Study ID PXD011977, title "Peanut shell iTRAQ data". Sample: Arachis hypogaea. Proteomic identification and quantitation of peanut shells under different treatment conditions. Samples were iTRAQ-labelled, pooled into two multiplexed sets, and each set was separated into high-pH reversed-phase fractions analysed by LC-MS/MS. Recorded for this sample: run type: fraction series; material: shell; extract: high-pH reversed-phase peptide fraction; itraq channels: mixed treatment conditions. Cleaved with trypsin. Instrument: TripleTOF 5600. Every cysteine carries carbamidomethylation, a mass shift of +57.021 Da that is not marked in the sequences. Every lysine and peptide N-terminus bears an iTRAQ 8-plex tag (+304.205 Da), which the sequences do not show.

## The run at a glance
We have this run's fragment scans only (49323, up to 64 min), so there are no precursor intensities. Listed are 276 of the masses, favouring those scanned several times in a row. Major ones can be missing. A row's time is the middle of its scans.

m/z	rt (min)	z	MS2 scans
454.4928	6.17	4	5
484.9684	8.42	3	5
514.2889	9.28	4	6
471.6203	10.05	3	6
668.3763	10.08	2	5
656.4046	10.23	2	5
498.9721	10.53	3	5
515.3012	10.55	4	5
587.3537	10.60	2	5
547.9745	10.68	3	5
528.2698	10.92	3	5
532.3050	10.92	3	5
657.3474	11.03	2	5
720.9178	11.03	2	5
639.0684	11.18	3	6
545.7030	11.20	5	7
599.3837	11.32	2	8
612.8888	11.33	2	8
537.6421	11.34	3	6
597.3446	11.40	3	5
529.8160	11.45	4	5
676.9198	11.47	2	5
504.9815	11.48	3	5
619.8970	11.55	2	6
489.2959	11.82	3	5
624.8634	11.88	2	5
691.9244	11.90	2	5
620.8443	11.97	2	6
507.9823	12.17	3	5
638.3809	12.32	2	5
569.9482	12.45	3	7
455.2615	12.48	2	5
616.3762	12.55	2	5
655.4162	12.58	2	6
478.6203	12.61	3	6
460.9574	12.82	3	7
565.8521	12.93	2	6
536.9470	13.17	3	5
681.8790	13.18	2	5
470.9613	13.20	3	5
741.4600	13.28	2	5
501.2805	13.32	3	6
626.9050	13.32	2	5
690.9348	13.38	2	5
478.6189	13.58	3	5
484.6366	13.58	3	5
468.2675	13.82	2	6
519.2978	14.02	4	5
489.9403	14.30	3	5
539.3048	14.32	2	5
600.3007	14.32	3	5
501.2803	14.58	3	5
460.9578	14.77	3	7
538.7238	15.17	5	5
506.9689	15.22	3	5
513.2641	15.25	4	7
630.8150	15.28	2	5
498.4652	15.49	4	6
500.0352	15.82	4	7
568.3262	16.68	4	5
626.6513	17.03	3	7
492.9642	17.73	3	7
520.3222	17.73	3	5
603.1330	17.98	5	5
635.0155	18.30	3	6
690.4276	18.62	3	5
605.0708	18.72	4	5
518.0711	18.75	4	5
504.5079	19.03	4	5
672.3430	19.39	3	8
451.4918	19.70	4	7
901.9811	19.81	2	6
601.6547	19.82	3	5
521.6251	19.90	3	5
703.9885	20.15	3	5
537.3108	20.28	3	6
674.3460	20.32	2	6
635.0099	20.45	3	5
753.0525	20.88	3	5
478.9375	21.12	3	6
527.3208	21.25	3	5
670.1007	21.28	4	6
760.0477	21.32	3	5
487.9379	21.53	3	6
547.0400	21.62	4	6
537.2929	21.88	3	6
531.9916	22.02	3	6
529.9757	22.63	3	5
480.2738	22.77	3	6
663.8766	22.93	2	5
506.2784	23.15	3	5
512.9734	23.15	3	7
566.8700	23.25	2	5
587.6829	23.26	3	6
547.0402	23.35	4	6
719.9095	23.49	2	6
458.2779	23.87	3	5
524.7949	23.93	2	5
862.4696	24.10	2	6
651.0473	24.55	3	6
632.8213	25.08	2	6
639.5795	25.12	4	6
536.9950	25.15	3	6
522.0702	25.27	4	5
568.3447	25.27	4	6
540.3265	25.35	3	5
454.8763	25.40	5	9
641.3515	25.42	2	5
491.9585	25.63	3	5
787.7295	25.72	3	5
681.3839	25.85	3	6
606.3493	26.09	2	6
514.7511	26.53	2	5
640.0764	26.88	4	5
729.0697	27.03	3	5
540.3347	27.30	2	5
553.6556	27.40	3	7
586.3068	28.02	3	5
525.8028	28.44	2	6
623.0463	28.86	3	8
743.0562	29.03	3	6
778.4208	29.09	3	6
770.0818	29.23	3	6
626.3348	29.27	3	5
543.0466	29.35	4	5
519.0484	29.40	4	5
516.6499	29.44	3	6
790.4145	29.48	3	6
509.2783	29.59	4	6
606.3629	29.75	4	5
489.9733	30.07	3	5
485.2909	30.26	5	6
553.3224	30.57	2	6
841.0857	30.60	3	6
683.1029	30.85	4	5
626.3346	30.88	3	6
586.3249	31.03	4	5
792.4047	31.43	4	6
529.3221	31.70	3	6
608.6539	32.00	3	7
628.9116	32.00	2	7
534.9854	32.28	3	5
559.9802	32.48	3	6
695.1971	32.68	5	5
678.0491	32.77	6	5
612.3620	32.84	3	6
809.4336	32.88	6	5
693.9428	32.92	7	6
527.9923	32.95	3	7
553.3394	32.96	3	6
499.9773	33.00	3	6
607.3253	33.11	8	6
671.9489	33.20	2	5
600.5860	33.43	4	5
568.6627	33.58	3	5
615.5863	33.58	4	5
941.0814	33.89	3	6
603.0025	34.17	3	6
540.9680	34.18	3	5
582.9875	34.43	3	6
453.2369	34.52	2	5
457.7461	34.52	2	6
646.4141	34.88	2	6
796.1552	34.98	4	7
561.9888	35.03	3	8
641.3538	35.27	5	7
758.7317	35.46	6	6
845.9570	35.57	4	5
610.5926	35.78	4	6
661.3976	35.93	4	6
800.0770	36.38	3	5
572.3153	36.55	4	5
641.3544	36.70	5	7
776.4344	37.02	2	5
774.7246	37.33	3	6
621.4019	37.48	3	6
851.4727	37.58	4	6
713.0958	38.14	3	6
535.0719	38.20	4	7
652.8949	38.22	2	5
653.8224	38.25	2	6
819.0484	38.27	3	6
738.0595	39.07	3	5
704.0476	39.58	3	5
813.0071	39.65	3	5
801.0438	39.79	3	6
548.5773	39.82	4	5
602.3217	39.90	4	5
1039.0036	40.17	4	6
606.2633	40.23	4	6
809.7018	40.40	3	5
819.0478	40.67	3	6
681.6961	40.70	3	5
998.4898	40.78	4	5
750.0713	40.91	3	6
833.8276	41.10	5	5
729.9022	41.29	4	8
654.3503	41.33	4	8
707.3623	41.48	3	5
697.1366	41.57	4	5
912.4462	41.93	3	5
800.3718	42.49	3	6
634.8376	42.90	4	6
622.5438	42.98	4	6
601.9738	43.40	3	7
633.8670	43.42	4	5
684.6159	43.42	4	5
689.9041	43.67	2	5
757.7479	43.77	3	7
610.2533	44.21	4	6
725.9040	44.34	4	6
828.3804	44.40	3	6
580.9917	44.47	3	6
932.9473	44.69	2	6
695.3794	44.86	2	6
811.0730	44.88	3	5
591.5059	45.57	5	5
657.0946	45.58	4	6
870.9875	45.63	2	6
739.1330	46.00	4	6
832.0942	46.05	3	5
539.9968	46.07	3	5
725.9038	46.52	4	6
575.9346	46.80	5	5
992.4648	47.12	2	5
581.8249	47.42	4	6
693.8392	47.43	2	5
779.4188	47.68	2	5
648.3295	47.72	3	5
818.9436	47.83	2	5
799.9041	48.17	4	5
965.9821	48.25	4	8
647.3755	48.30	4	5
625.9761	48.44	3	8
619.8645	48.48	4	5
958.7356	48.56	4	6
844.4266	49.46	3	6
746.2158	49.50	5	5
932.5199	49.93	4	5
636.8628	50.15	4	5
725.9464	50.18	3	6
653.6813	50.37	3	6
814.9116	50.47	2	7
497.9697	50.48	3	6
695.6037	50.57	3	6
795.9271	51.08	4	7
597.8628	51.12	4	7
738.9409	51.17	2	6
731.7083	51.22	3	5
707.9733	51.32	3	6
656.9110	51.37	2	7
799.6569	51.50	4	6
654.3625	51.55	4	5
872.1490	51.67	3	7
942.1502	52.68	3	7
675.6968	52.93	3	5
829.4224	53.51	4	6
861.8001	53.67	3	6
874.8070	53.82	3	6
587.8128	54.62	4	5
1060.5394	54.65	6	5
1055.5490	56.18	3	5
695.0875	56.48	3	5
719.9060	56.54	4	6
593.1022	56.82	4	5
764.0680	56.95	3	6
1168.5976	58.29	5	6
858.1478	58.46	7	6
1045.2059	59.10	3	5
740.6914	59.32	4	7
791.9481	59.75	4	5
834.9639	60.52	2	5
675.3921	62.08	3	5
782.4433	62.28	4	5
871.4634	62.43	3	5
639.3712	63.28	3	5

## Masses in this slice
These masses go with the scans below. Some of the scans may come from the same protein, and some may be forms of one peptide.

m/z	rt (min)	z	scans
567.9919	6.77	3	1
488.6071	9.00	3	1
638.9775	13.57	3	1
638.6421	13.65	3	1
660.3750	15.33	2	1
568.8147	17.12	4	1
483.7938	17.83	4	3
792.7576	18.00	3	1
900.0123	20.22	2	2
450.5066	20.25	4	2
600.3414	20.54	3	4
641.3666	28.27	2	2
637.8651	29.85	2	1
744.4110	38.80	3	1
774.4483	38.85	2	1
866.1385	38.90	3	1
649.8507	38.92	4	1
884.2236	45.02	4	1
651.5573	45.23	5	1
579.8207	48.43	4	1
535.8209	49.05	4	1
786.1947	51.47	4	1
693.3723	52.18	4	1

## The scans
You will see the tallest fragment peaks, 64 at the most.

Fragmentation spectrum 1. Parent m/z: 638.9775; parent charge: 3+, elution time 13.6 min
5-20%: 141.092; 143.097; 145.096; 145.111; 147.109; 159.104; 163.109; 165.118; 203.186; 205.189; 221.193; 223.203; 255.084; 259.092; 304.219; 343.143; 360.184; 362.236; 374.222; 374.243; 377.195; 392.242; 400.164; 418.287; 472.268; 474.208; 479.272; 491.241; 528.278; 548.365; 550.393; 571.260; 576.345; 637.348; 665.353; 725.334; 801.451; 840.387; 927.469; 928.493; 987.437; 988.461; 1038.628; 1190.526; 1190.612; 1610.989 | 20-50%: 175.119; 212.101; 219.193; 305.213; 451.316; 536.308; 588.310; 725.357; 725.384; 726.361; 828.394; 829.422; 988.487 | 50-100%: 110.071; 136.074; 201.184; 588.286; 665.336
Assignments:
175.119,y1 +R
377.195,y3 +MA
491.241,y4 +N
588.286,y5 +P
725.357,y6 +H
840.387,y7 +D
987.437,y8 +F
392.242,b1 +S
479.272,b2 +S
536.308,b3 +G
665.336,b4 +E
828.394,b5 +Y
927.469,b6 +V
474.208,y4-NH3
571.260,y5-NH3
212.101,internal PN
343.143,internal PNM
110.071,Imm-H
136.074,Imm-Y
305.213,tag ion
726.361,y6+i
First choice: SSGEYVFDHPNMAR at M+1
Confidence: 99%
Source protein: Puromycin-sensitive aminopeptidase (Ahy_A03g012627, A0A445DU18)

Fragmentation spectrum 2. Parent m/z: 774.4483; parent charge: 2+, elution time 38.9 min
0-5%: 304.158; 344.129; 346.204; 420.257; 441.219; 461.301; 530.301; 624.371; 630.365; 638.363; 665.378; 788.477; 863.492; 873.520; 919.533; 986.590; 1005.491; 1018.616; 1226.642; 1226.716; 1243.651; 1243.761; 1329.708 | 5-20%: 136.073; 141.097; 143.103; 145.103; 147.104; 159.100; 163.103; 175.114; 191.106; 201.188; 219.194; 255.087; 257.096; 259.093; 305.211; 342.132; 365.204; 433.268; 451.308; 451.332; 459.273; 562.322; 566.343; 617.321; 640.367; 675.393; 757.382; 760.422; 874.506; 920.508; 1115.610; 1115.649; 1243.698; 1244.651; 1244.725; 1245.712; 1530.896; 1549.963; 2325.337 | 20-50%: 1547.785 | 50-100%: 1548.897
Assignments:
459.273,y4
530.301,y5 +A
760.422,y7 +MV
986.590,y9 +IL
1115.610,y10 +E
433.268,b1 +Q
562.322,b2 +E
675.393,b3 +I
788.477,b4 +L
919.533,b5 +M
305.211,tag ion
First choice: QEILMVAIGNR
Confidence: 90%
Source protein: Enhancer of mRNA-decapping protein 4 WD40 repeat region domain-containing protein (Ahy_B04g069650, A0A444ZD55)

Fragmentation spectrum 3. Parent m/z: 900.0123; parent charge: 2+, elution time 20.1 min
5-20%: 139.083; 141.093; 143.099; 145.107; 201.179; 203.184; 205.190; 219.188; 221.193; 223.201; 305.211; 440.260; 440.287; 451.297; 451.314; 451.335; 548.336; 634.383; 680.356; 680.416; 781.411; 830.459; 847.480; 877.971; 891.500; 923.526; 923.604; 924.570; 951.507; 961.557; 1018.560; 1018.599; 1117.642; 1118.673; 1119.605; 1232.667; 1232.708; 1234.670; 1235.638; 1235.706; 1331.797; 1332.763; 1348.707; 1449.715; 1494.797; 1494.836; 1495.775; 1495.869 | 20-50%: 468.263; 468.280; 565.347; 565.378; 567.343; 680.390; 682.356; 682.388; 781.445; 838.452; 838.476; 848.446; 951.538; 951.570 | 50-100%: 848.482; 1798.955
Assignments:
451.314,y1 +K
680.390,y3 +N[Deamidated]N
848.482,y5 +PA
961.557,y6 +I
1018.599,y7 +G
1117.642,y8 +V
1232.667,y9 +N[Deamidated]
468.280,b1 +Y
567.343,b2 +V
781.445,b4 +N[Deamidated]V
838.452,b5 +G
951.538,b6 +I
1234.670,b9 +PAN[Deamidated]
1348.707,b10 +N
548.336,y2-NH3
440.287,a1
891.500,precursor-NH3(2+)
305.211,tag ion
First choice: YVN[Deamidated]VGIPAN[Deamidated]NK
Confidence: 90%
Other possibilities: YVN[Deamidated]VGIPANN[Deamidated]K [5%]
Same sequence; the site is what is uncertain.
Source protein: Small ribosomal subunit protein uS2 (Ahy_A02g009225, A0A445EGE9)

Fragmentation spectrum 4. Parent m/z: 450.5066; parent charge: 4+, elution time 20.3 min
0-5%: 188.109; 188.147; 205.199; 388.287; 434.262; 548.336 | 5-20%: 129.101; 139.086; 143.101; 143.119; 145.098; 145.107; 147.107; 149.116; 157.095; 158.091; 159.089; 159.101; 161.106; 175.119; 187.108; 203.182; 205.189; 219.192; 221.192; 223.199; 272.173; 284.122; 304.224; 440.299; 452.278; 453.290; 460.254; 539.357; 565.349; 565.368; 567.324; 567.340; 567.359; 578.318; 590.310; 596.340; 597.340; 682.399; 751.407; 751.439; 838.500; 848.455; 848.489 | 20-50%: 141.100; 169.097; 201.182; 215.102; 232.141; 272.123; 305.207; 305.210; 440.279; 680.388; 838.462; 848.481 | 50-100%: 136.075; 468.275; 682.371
Same neutral mass as scan 3, in a different charge state and at about the same time. Shared peaks include scan 3's b1, b2, b5, y3 and y5.
Assignments:
565.368,y2 +NK
680.388,y3 +N[Deamidated]
751.439,y4 +A
848.481,y5 +P
468.275,b1 +Y
567.340,b2 +V
682.371,b3 +N[Deamidated]
838.462,b5 +VG
548.336,y2-NH3
440.279,a1
539.357,a2
272.123,internal N[Deamidated]VG
284.122,internal PAN[Deamidated]
136.075,Imm-Y
305.210,tag ion
First choice: YVN[Deamidated]VGIPAN[Deamidated]NK
Confidence: 95%
Source protein: Small ribosomal subunit protein uS2 (Ahy_A02g009225, A0A445EGE9)

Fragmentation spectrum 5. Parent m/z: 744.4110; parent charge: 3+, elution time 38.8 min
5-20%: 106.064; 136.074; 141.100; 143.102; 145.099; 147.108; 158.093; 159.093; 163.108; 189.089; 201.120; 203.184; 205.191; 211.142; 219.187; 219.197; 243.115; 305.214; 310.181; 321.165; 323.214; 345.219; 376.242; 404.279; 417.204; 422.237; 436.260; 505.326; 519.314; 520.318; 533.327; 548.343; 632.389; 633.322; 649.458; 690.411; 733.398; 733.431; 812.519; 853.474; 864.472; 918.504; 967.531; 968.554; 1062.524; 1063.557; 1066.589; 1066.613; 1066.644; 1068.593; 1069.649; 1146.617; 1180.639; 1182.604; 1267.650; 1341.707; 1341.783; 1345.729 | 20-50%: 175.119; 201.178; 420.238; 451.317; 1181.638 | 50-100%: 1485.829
Assignments:
451.317,y1 +K
649.458,y3 +VV
812.519,y4 +Y
404.279,b1 +V
533.327,b2 +E
733.398,b4 +AE
1063.557,b7 +MAQ
505.326,a2
136.074,Imm-Y
305.214,tag ion
First choice: VEAEMAQVGAEYVVK
Confidence: 90%
Source protein: soluble epoxide hydrolase (Ahy_A06g027358, A0A445CNF8)

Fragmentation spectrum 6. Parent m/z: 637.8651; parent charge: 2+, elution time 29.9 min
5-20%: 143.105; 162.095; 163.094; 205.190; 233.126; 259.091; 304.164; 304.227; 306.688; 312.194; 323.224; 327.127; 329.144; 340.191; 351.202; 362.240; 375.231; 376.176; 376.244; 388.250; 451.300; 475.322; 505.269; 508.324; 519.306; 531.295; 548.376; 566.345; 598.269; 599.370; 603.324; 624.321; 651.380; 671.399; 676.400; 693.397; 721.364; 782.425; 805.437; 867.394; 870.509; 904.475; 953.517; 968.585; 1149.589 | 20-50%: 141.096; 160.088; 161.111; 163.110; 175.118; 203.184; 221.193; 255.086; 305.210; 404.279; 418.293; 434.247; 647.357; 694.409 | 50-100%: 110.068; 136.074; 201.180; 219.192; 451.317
Assignments: none made
First choice: no reliable match

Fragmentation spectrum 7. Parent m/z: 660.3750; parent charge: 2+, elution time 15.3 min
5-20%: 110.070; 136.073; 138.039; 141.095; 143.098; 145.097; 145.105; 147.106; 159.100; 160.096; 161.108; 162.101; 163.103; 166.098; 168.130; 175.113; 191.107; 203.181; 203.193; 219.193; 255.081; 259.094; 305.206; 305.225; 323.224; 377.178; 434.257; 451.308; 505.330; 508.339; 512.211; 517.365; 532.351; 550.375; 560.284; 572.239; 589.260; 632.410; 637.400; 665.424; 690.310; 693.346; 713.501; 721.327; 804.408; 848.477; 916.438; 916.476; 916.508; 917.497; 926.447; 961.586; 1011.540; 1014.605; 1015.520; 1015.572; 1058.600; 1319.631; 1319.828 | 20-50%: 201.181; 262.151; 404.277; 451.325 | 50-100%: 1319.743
Assignments:
262.151,y2 +SR
377.178,y3 +D
589.260,y5 +PD
690.310,y6 +T
916.476,y8 +LL
404.277,b1 +V
517.365,b2 +L
1058.600,b7
572.239,y5-NH3
1319.743,precursor
First choice: VLLTPDDSR
Confidence: 99%
Source protein: Armadillo repeat-containing protein (Ahy_B10g106459, A0A444XAY4)

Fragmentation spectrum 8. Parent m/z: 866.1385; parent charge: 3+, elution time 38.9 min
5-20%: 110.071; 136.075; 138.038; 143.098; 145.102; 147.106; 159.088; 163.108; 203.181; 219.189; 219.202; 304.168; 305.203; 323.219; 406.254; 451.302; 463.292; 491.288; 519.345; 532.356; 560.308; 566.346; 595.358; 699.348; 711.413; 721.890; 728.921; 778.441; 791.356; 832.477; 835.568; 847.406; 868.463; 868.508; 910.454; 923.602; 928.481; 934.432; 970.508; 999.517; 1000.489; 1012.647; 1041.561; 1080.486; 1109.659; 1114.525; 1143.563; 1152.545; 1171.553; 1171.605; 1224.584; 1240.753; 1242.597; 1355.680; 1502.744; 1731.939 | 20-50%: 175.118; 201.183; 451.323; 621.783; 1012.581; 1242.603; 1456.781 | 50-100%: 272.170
Assignments:
175.118,y1 +R
272.170,y2 +P
699.348,y6
970.508,y9 +ASI
923.602,b3 +KVS
1240.753,b5 +WM
1456.781,b7 +TD
728.921,b7(2+)
778.441,b8(2+) +V
First choice: KVSWMTDVAASINPTDPR
Confidence: 90%
Source protein: Enhancer of mRNA-decapping protein 4 WD40 repeat region domain-containing protein (Ahy_B04g069650, A0A444ZD55)

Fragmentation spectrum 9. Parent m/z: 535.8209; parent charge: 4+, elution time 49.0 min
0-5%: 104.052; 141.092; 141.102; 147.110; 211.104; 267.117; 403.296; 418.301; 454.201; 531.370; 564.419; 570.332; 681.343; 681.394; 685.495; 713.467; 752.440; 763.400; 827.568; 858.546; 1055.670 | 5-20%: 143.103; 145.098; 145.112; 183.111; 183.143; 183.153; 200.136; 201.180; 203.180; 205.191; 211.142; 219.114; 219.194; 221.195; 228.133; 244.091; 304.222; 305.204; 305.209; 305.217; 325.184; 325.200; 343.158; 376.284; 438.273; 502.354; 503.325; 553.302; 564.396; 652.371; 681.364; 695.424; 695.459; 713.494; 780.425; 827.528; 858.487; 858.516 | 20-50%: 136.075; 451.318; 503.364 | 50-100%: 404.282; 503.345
Assignments:
451.318,y1 +K
564.396,y2 +L
858.516,y4 +YM
404.282,b1 +V
503.345,b2 +V
713.494,b4 +PI
827.528,b5 +N
376.284,a1
685.495,a4
211.142,internal PI
228.133,internal IN
244.091,internal DQ
438.273,internal PINL
553.302,internal PINLD
104.052,Imm-M
136.075,Imm-Y
First choice: VVPINLDQVYMLK
Confidence: 99%
Source protein: Protein TIC 22, chloroplastic (Ahy_A07g034235, A0A445CB82)

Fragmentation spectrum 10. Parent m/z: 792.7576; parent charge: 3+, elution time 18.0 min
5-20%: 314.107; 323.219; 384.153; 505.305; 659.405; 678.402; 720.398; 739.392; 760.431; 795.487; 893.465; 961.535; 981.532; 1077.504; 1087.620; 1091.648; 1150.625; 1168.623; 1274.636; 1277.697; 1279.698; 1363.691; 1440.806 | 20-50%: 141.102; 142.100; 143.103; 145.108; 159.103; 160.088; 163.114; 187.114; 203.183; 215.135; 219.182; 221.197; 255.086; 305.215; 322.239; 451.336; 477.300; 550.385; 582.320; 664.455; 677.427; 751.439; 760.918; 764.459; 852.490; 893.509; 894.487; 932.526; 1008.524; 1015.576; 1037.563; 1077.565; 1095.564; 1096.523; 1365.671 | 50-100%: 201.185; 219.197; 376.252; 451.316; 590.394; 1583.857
Assignments:
451.316,y1 +K
550.385,y2 +V
795.487,y4 +MN
852.490,y5 +G
1168.623,y8 +TSQ
376.252,b1 +A
477.300,b2 +T
590.394,b3 +L
677.427,b4 +S
764.459,b5 +S
893.509,b6 +E
1008.524,b7 +N[Deamidated]
1095.564,b8 +S
1150.625,y8-H2O
659.405,b4-H2O
305.215,tag ion
First choice: ATLSSEN[Deamidated]SLTSQGMNVK
Confidence: 90%
Source protein: Enhancer of mRNA-decapping protein 4 WD40 repeat region domain-containing protein (Ahy_B04g069650, A0A444ZD55)

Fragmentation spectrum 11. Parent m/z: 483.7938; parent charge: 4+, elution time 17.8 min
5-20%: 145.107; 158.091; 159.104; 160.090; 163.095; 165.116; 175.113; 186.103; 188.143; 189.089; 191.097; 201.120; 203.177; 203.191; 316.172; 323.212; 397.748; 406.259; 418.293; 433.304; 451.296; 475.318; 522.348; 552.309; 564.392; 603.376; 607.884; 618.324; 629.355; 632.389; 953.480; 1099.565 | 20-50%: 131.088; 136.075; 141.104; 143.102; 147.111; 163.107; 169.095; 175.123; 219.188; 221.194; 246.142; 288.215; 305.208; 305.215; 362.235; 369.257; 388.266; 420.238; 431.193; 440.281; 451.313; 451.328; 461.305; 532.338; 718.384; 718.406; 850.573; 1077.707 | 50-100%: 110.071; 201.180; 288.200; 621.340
Assignments:
288.200,y2 +LR
621.340,y5 +AFD
718.384,y6 +P
369.257,b1(2+) +K
850.573,b2 +L
1077.707,b4 +IN
607.884,b5(2+) +H
158.091,y1-NH3
110.071,Imm-H
305.208,tag ion
First choice: KLINHPAFDLR
Confidence: 60%
Other possibilities: something else [40%]
Source protein: Puromycin-sensitive aminopeptidase (Ahy_A03g012627, A0A445DU18), if the peptide is right

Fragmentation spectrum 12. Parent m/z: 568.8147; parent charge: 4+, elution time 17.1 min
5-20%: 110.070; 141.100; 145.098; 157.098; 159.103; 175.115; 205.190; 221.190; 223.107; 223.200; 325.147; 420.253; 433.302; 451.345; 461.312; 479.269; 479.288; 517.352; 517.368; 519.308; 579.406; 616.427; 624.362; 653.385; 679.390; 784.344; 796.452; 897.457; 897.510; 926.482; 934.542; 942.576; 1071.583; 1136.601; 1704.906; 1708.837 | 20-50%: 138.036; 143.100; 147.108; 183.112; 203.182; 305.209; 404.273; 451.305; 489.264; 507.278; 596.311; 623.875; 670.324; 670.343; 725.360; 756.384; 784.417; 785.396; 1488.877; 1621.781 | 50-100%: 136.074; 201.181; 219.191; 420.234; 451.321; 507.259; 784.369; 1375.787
Assignments:
451.321,y1 +K
934.542,y6
623.875,y9(2+) +GVR
1375.787,y10 +E
1488.877,y11 +I
420.234,b1 +D
507.278,b2 +S
670.343,b3 +Y
784.369,b4 +N
897.457,b5 +I
1621.781,b12
1708.837,b13 +S
679.390,y10-H2O(2+)
489.264,b2-H2O
479.269,a2
756.384,a4
157.098,internal GV
136.074,Imm-Y
First choice: DSYNIEGVRPADSIK
Confidence: 99%
Source protein: a variant or close relative of Enhancer of mRNA-decapping protein 4 WD40 repeat region domain-containing protein (Ahy_B04g069650, A0A444ZD55)

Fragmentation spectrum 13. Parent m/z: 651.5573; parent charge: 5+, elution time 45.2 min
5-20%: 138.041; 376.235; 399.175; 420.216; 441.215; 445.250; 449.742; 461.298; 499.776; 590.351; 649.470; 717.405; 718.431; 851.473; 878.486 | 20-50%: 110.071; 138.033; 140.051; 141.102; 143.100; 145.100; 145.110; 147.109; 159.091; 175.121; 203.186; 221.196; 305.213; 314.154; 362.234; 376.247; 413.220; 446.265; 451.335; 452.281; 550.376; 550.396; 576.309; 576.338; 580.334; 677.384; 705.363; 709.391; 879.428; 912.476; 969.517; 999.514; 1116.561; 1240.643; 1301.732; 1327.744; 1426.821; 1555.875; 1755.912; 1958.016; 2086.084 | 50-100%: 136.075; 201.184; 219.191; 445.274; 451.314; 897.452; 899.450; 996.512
Against scan 5, the neutral mass is about 1022.54 Da heavier. Shared peaks include scan 5's y1. Moved by the same mass: scan 5's b1 to 1426.821 (b7 here), b2 to 1555.875 (b8 here), b4 to 1755.912 (b10 here), b7 to 2086.084 (b13 here).
Assignments:
451.314,y1 +K
550.396,y2 +V
452.281,b1 +F
580.334,b2 +Q
709.391,b3 +E
1327.744,b6 +EGK
1426.821,b7 +V
1555.875,b8 +E
1755.912,b10 +AE
878.486,b10(2+)
1958.016,b12 +MA
2086.084,b13 +Q
576.338,y8-NH3(2+)
136.075,Imm-Y
305.213,tag ion
First choice: FQEEGKVEAEMAQVGAEYVVK
Confidence: 99%
Source protein: soluble epoxide hydrolase (Ahy_A06g027358, A0A445CNF8)

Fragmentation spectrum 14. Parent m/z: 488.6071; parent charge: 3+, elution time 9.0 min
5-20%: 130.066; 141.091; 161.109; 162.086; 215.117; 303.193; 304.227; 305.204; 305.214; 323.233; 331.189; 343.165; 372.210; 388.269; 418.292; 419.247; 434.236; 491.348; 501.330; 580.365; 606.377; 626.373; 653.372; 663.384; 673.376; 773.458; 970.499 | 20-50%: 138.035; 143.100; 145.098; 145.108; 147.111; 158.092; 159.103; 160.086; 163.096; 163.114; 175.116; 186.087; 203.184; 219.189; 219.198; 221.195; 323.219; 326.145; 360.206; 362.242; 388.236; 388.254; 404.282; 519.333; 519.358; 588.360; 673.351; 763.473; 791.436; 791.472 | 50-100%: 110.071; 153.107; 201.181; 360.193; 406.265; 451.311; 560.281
Assignments:
175.116,y1 +R
360.193,y3 +GQ
560.281,y5 +AE
673.351,y6 +L
406.265,b1 +T
606.377,b3 +LS
791.472,b5 +GQ
158.092,y1-NH3
501.330,b2-H2O
588.360,b3-H2O
773.458,b5-H2O
491.348,a2
305.214,tag ion
First choice: TLSGQLAEGQR
Confidence: 95%
Source protein: Enhancer of mRNA-decapping protein 4 WD40 repeat region domain-containing protein (Ahy_B04g069650, A0A444ZD55)

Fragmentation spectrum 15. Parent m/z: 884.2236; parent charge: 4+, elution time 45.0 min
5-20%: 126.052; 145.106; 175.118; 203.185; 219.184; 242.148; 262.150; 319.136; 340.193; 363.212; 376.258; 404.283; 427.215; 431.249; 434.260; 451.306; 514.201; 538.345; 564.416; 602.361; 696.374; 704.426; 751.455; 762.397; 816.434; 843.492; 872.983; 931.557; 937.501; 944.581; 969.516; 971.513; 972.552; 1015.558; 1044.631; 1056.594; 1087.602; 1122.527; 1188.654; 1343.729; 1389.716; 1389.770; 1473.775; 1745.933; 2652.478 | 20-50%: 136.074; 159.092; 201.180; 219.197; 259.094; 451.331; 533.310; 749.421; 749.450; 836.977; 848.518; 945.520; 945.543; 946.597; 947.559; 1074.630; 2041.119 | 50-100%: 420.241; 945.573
Assignments:
175.118,y1 +R
602.361,y5
749.421,y6 +F
945.543,y8 +PV
420.241,b1 +D
931.557,b6
1044.631,b7 +I
1473.775,b10 +YHE
816.434,b12(2+) +GT
872.983,b13(2+) +L
1056.594,y9-NH3
971.513,b15-H2O(2+)
2041.119,b16-H2O
136.074,Imm-Y
First choice: DIPLSTIYHEGTLQSVSSNNQPVFNTVLR
Confidence: 90%
Source protein: Puromycin-sensitive aminopeptidase (Ahy_A03g012627, A0A445DU18)

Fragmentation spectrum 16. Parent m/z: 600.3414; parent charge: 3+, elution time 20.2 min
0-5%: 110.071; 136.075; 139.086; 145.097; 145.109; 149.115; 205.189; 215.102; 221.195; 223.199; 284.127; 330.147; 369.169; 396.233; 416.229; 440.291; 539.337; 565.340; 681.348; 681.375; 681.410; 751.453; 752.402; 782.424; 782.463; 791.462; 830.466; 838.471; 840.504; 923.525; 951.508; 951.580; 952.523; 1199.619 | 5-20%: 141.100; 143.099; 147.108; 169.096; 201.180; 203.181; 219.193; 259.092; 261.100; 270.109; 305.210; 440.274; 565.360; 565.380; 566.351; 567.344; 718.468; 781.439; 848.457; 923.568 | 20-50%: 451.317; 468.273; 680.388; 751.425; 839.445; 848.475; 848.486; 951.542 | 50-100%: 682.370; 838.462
Same neutral mass as scan 4, in a different charge state and at about the same time. Recurring here: scan 4's b1, b2, b3, b5, y2, y3, y4 and y5.
Assignments:
451.317,y1 +K
565.360,y2 +N
680.388,y3 +N[Deamidated]
751.425,y4 +A
848.475,y5 +P
468.273,b1 +Y
567.344,b2 +V
682.370,b3 +N[Deamidated]
781.439,b4 +V
838.462,b5 +G
951.542,b6 +I
416.229,y5-NH3(2+)
169.096,internal PA
215.102,internal VN[Deamidated]
136.075,Imm-Y
305.210,tag ion
First choice: YVN[Deamidated]VGIPAN[Deamidated]NK
Confidence: 90%
Other possibilities: YVN[Deamidated]VGIPANN[Deamidated]K [10%]
Same sequence; the site is what is uncertain.
Source protein: Small ribosomal subunit protein uS2 (Ahy_A02g009225, A0A445EGE9)

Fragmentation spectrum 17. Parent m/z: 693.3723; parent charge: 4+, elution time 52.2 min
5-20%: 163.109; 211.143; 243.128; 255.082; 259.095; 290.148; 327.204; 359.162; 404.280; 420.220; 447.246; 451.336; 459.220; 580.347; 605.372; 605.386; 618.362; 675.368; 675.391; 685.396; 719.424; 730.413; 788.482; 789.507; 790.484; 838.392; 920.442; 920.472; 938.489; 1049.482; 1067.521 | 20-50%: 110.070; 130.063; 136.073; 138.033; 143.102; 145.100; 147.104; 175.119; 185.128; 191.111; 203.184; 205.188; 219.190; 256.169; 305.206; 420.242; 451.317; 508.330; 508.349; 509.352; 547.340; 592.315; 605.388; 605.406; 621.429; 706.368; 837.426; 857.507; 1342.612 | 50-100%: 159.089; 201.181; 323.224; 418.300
Assignments:
451.317,y1 +K
508.349,y2 +G
605.388,y3 +P
719.424,y4 +N
420.242,b1 +N[Deamidated]
592.315,b3 +AT
706.368,b4 +N
1342.612,b9
920.442,b6-H2O
1049.482,b7-H2O
First choice: N[Deamidated]ATNMTEQFAALAAIAQNPGK
Confidence: 85%
Other possibilities: something else [15%]
Source protein: Puromycin-sensitive aminopeptidase (Ahy_A03g012627, A0A445DU18)

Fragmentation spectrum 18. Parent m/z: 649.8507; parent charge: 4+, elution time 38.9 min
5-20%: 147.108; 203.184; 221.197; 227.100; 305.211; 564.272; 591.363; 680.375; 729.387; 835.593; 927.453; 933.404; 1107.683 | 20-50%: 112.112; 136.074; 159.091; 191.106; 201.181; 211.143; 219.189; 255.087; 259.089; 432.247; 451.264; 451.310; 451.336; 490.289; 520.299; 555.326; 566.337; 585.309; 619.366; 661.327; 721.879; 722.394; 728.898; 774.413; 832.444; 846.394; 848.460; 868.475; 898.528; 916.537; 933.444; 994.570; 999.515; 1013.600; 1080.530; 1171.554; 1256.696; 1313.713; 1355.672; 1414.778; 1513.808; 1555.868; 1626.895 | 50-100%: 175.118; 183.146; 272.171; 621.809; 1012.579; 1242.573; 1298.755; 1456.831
Assignments:
175.118,y1 +R
272.171,y2 +P
585.309,y5 +PTD
1456.831,b7
728.898,b7(2+)
1555.868,b8 +V
1626.895,b9 +A
159.091,Imm-W
305.211,tag ion
First choice: KVSWMTDVAASINPTDPR
Confidence: 90%
Source protein: Enhancer of mRNA-decapping protein 4 WD40 repeat region domain-containing protein (Ahy_B04g069650, A0A444ZD55)
Probably mixed in: ARPPTANPFGEAFSGPEMWAR [z=4] - y7 846.394, b7 1012.579, b9 1256.696, b10 1313.713, b12 1513.808

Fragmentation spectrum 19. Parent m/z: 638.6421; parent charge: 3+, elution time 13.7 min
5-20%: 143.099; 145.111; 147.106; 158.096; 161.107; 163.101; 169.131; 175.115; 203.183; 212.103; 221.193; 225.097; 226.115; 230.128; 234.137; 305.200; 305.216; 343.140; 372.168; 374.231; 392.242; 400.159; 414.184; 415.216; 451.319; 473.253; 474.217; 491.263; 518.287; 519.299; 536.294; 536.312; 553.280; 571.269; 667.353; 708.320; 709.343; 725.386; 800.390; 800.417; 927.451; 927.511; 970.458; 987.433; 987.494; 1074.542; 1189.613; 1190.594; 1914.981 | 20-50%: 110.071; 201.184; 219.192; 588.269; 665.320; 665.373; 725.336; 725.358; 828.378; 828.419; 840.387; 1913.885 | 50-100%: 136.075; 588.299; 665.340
Assignments:
588.299,y5
725.358,y6 +H
840.387,y7 +D
987.433,y8 +F
392.242,b1 +S
536.294,b3 +SG
665.340,b4 +E
828.419,b5 +Y
1074.542,b7 +VF
474.217,y4-NH3
571.269,y5-NH3
708.320,y6-NH3
518.287,b3-H2O
212.103,internal PN
400.159,internal FDH
414.184,internal PNMA
110.071,Imm-H
136.075,Imm-Y
First choice: SSGEYVFDHPNMAR
Confidence: 99%
Source protein: Puromycin-sensitive aminopeptidase (Ahy_A03g012627, A0A445DU18)

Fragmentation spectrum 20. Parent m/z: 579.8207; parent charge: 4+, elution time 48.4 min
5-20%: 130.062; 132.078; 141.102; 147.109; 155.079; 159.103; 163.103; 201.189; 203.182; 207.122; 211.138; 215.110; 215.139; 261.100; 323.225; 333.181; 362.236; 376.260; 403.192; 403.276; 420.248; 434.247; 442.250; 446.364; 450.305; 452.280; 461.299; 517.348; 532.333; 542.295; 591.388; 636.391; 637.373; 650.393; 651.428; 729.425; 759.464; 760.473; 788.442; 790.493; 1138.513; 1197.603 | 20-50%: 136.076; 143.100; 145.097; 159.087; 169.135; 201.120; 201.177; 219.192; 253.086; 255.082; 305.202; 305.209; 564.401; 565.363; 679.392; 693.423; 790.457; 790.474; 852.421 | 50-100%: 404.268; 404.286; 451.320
Assignments:
451.320,y1 +K
565.363,y3 +GG
636.391,y4 +A
693.423,y5 +G
790.474,y6 +P
404.286,b1 +V
852.421,b4 +WM[Oxidation]D
1197.603,b7-H2O
136.076,Imm-Y
First choice: VWM[Oxidation]DLYSIPVPGAGGK at M+2
Confidence: 85%
Other possibilities: something else [15%]
Source protein: Aconitase/3-isopropylmalate dehydratase large subunit alpha/beta/alpha domain-containing protein (Ahy_A08g041269, A0A445C252)

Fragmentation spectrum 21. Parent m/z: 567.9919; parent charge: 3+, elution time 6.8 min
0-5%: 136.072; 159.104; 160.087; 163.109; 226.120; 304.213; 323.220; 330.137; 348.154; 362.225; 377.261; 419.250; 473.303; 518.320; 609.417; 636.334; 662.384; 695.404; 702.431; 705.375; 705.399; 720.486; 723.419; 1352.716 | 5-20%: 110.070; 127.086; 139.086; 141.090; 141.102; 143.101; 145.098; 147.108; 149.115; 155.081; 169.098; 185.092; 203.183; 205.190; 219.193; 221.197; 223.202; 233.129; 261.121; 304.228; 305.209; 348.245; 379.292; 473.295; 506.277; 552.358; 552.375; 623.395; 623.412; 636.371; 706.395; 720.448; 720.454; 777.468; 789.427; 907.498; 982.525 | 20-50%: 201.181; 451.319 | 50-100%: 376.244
Assignments:
451.319,y1 +K
552.358,y2 +T
623.395,y3 +A
720.454,y4 +P
777.468,y5 +G
376.244,b1 +A
473.303,b2 +P
636.371,b3 +Y
982.525,b7
705.375,b4-H2O
907.498,b6-H2O
226.120,internal GPA
348.154,internal PYS
First choice: APYSTTGPATK
Confidence: 99%
Source protein: 18 kDa seed maturation protein (LEA4, A0A1L5JJI0)

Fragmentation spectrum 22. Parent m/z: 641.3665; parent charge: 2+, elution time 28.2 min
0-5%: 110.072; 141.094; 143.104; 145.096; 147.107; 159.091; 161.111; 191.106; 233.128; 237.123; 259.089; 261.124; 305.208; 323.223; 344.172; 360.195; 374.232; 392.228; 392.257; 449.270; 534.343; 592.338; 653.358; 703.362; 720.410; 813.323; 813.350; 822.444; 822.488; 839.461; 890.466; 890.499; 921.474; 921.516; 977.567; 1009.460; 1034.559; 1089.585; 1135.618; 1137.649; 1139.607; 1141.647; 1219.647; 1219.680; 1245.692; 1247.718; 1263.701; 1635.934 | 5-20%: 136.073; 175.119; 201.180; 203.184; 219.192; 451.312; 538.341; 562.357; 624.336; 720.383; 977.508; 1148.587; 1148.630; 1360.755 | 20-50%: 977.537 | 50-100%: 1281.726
Assignments:
175.119,y1 +R
720.383,y5
890.499,y7 +GL
449.270,b2 +SG
562.357,b3 +L
921.516,b6 +PYV
344.172,y2-NH3
703.362,y5-NH3
1089.585,b7-H2O
1281.726,precursor
136.073,Imm-Y
159.091,Imm-W
First choice: SGLPYVWR
Confidence: 90%
Source protein: UDP-arabinopyranose mutase (Ahy_A04g018072, A0A445DCU5)

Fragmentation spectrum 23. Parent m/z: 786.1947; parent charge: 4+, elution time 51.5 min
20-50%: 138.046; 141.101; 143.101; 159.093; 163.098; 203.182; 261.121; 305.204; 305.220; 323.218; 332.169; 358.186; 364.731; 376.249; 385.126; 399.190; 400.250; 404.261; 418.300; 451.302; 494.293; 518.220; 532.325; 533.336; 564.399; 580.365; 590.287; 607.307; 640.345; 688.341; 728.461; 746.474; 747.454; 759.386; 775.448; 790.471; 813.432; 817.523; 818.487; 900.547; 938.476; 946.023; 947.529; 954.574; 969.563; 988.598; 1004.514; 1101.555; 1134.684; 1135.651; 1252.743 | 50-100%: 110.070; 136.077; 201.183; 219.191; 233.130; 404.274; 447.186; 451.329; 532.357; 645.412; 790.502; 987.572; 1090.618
Assignments:
580.365,y2 +EK
790.502,y4 +PL
1090.618,y6 +HY
946.023,y14(2+)
404.274,b1 +V
645.412,b3 +QL
746.474,b4 +T
817.523,b5 +A
728.461,b4-H2O
900.547,b6-H2O
987.572,b7-H2O
1135.651,b8-NH3
447.186,internal PYAD
110.070,Imm-H
136.077,Imm-Y
First choice: VQLTATSFVPYADAAVLHYPLEK
Confidence: 90%
Source protein: C2 domain-containing protein (Ahy_A02g010083, A0A445EJ13)

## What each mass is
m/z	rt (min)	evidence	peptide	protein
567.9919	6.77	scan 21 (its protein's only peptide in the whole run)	APYSTTGPATK	LEA4 (rests on one peptide)
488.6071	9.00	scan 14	TLSGQLAEGQR	Enhancer of mRNA-decapping protein 4 WD40 repeat region domain-containing protein (A0A444ZD55)
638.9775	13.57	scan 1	SSGEYVFDHPNMAR at M+1	Puromycin-sensitive aminopeptidase (A0A445DU18)
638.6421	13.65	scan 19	SSGEYVFDHPNMAR	Puromycin-sensitive aminopeptidase (A0A445DU18)
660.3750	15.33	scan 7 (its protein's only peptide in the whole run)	VLLTPDDSR	Armadillo repeat-containing protein (A0A444XAY4) (rests on one peptide)
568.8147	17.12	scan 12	DSYNIEGVRPADSIK	a variant or close relative of Enhancer of mRNA-decapping protein 4 WD40 repeat region domain-containing protein (A0A444ZD55)
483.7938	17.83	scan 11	KLINHPAFDLR (uncertain)	Puromycin-sensitive aminopeptidase (A0A445DU18), if the peptide is right
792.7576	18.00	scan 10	ATLSSEN[Deamidated]SLTSQGMNVK	Enhancer of mRNA-decapping protein 4 WD40 repeat region domain-containing protein (A0A444ZD55)
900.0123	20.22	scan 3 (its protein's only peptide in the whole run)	YVN[Deamidated]VGIPAN[Deamidated]NK (site uncertain)	Small ribosomal subunit protein uS2 (A0A445EGE9) (rests on one peptide)
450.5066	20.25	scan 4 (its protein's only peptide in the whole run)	YVN[Deamidated]VGIPAN[Deamidated]NK	Small ribosomal subunit protein uS2 (A0A445EGE9) (rests on one peptide)
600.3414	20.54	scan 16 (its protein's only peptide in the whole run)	YVN[Deamidated]VGIPAN[Deamidated]NK (site uncertain)	Small ribosomal subunit protein uS2 (A0A445EGE9) (rests on one peptide)
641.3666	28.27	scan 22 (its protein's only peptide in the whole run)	SGLPYVWR	UDP-arabinopyranose mutase (A0A445DCU5) (rests on one peptide)
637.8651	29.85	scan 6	no label	-
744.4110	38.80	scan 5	VEAEMAQVGAEYVVK	soluble epoxide hydrolase (A0A445CNF8)
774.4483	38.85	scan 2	QEILMVAIGNR	Enhancer of mRNA-decapping protein 4 WD40 repeat region domain-containing protein (A0A444ZD55)
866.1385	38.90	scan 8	KVSWMTDVAASINPTDPR	Enhancer of mRNA-decapping protein 4 WD40 repeat region domain-containing protein (A0A444ZD55)
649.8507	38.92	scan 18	KVSWMTDVAASINPTDPR	Enhancer of mRNA-decapping protein 4 WD40 repeat region domain-containing protein (A0A444ZD55)
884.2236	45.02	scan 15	DIPLSTIYHEGTLQSVSSNNQPVFNTVLR	Puromycin-sensitive aminopeptidase (A0A445DU18)
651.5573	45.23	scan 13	FQEEGKVEAEMAQVGAEYVVK	soluble epoxide hydrolase (A0A445CNF8)
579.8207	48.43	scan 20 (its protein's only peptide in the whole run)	VWM[Oxidation]DLYSIPVPGAGGK at M+2	Aconitase/3-isopropylmalate dehydratase large subunit alpha/beta/alpha domain-containing protein (A0A445C252) (rests on one peptide)
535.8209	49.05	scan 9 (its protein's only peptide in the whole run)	VVPINLDQVYMLK	Protein TIC 22, chloroplastic (A0A445CB82) (rests on one peptide)
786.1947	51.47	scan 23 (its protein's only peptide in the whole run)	VQLTATSFVPYADAAVLHYPLEK	C2 domain-containing protein (A0A445EJ13) (rests on one peptide)
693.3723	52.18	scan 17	N[Deamidated]ATNMTEQFAALAAIAQNPGK	Puromycin-sensitive aminopeptidase (A0A445DU18)

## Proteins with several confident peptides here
- Scans 1, 15, 17 and 19: 3 peptides of Puromycin-sensitive aminopeptidase (Ahy_A03g012627, A0A445DU18). These scans cover residues 634-662, 816-829 and 858-878 of its 1022 residues. Scan 11 may belong here too.
- Scans 2, 8, 10, 12, 14 and 18: 5 peptides of Enhancer of mRNA-decapping protein 4 WD40 repeat region domain-containing protein (Ahy_B04g069650, A0A444ZD55) or of its close relatives.
- Scans 5 and 13: 2 peptides of soluble epoxide hydrolase (Ahy_A06g027358, A0A445CNF8). These scans cover residues 154-174 of its 318 residues.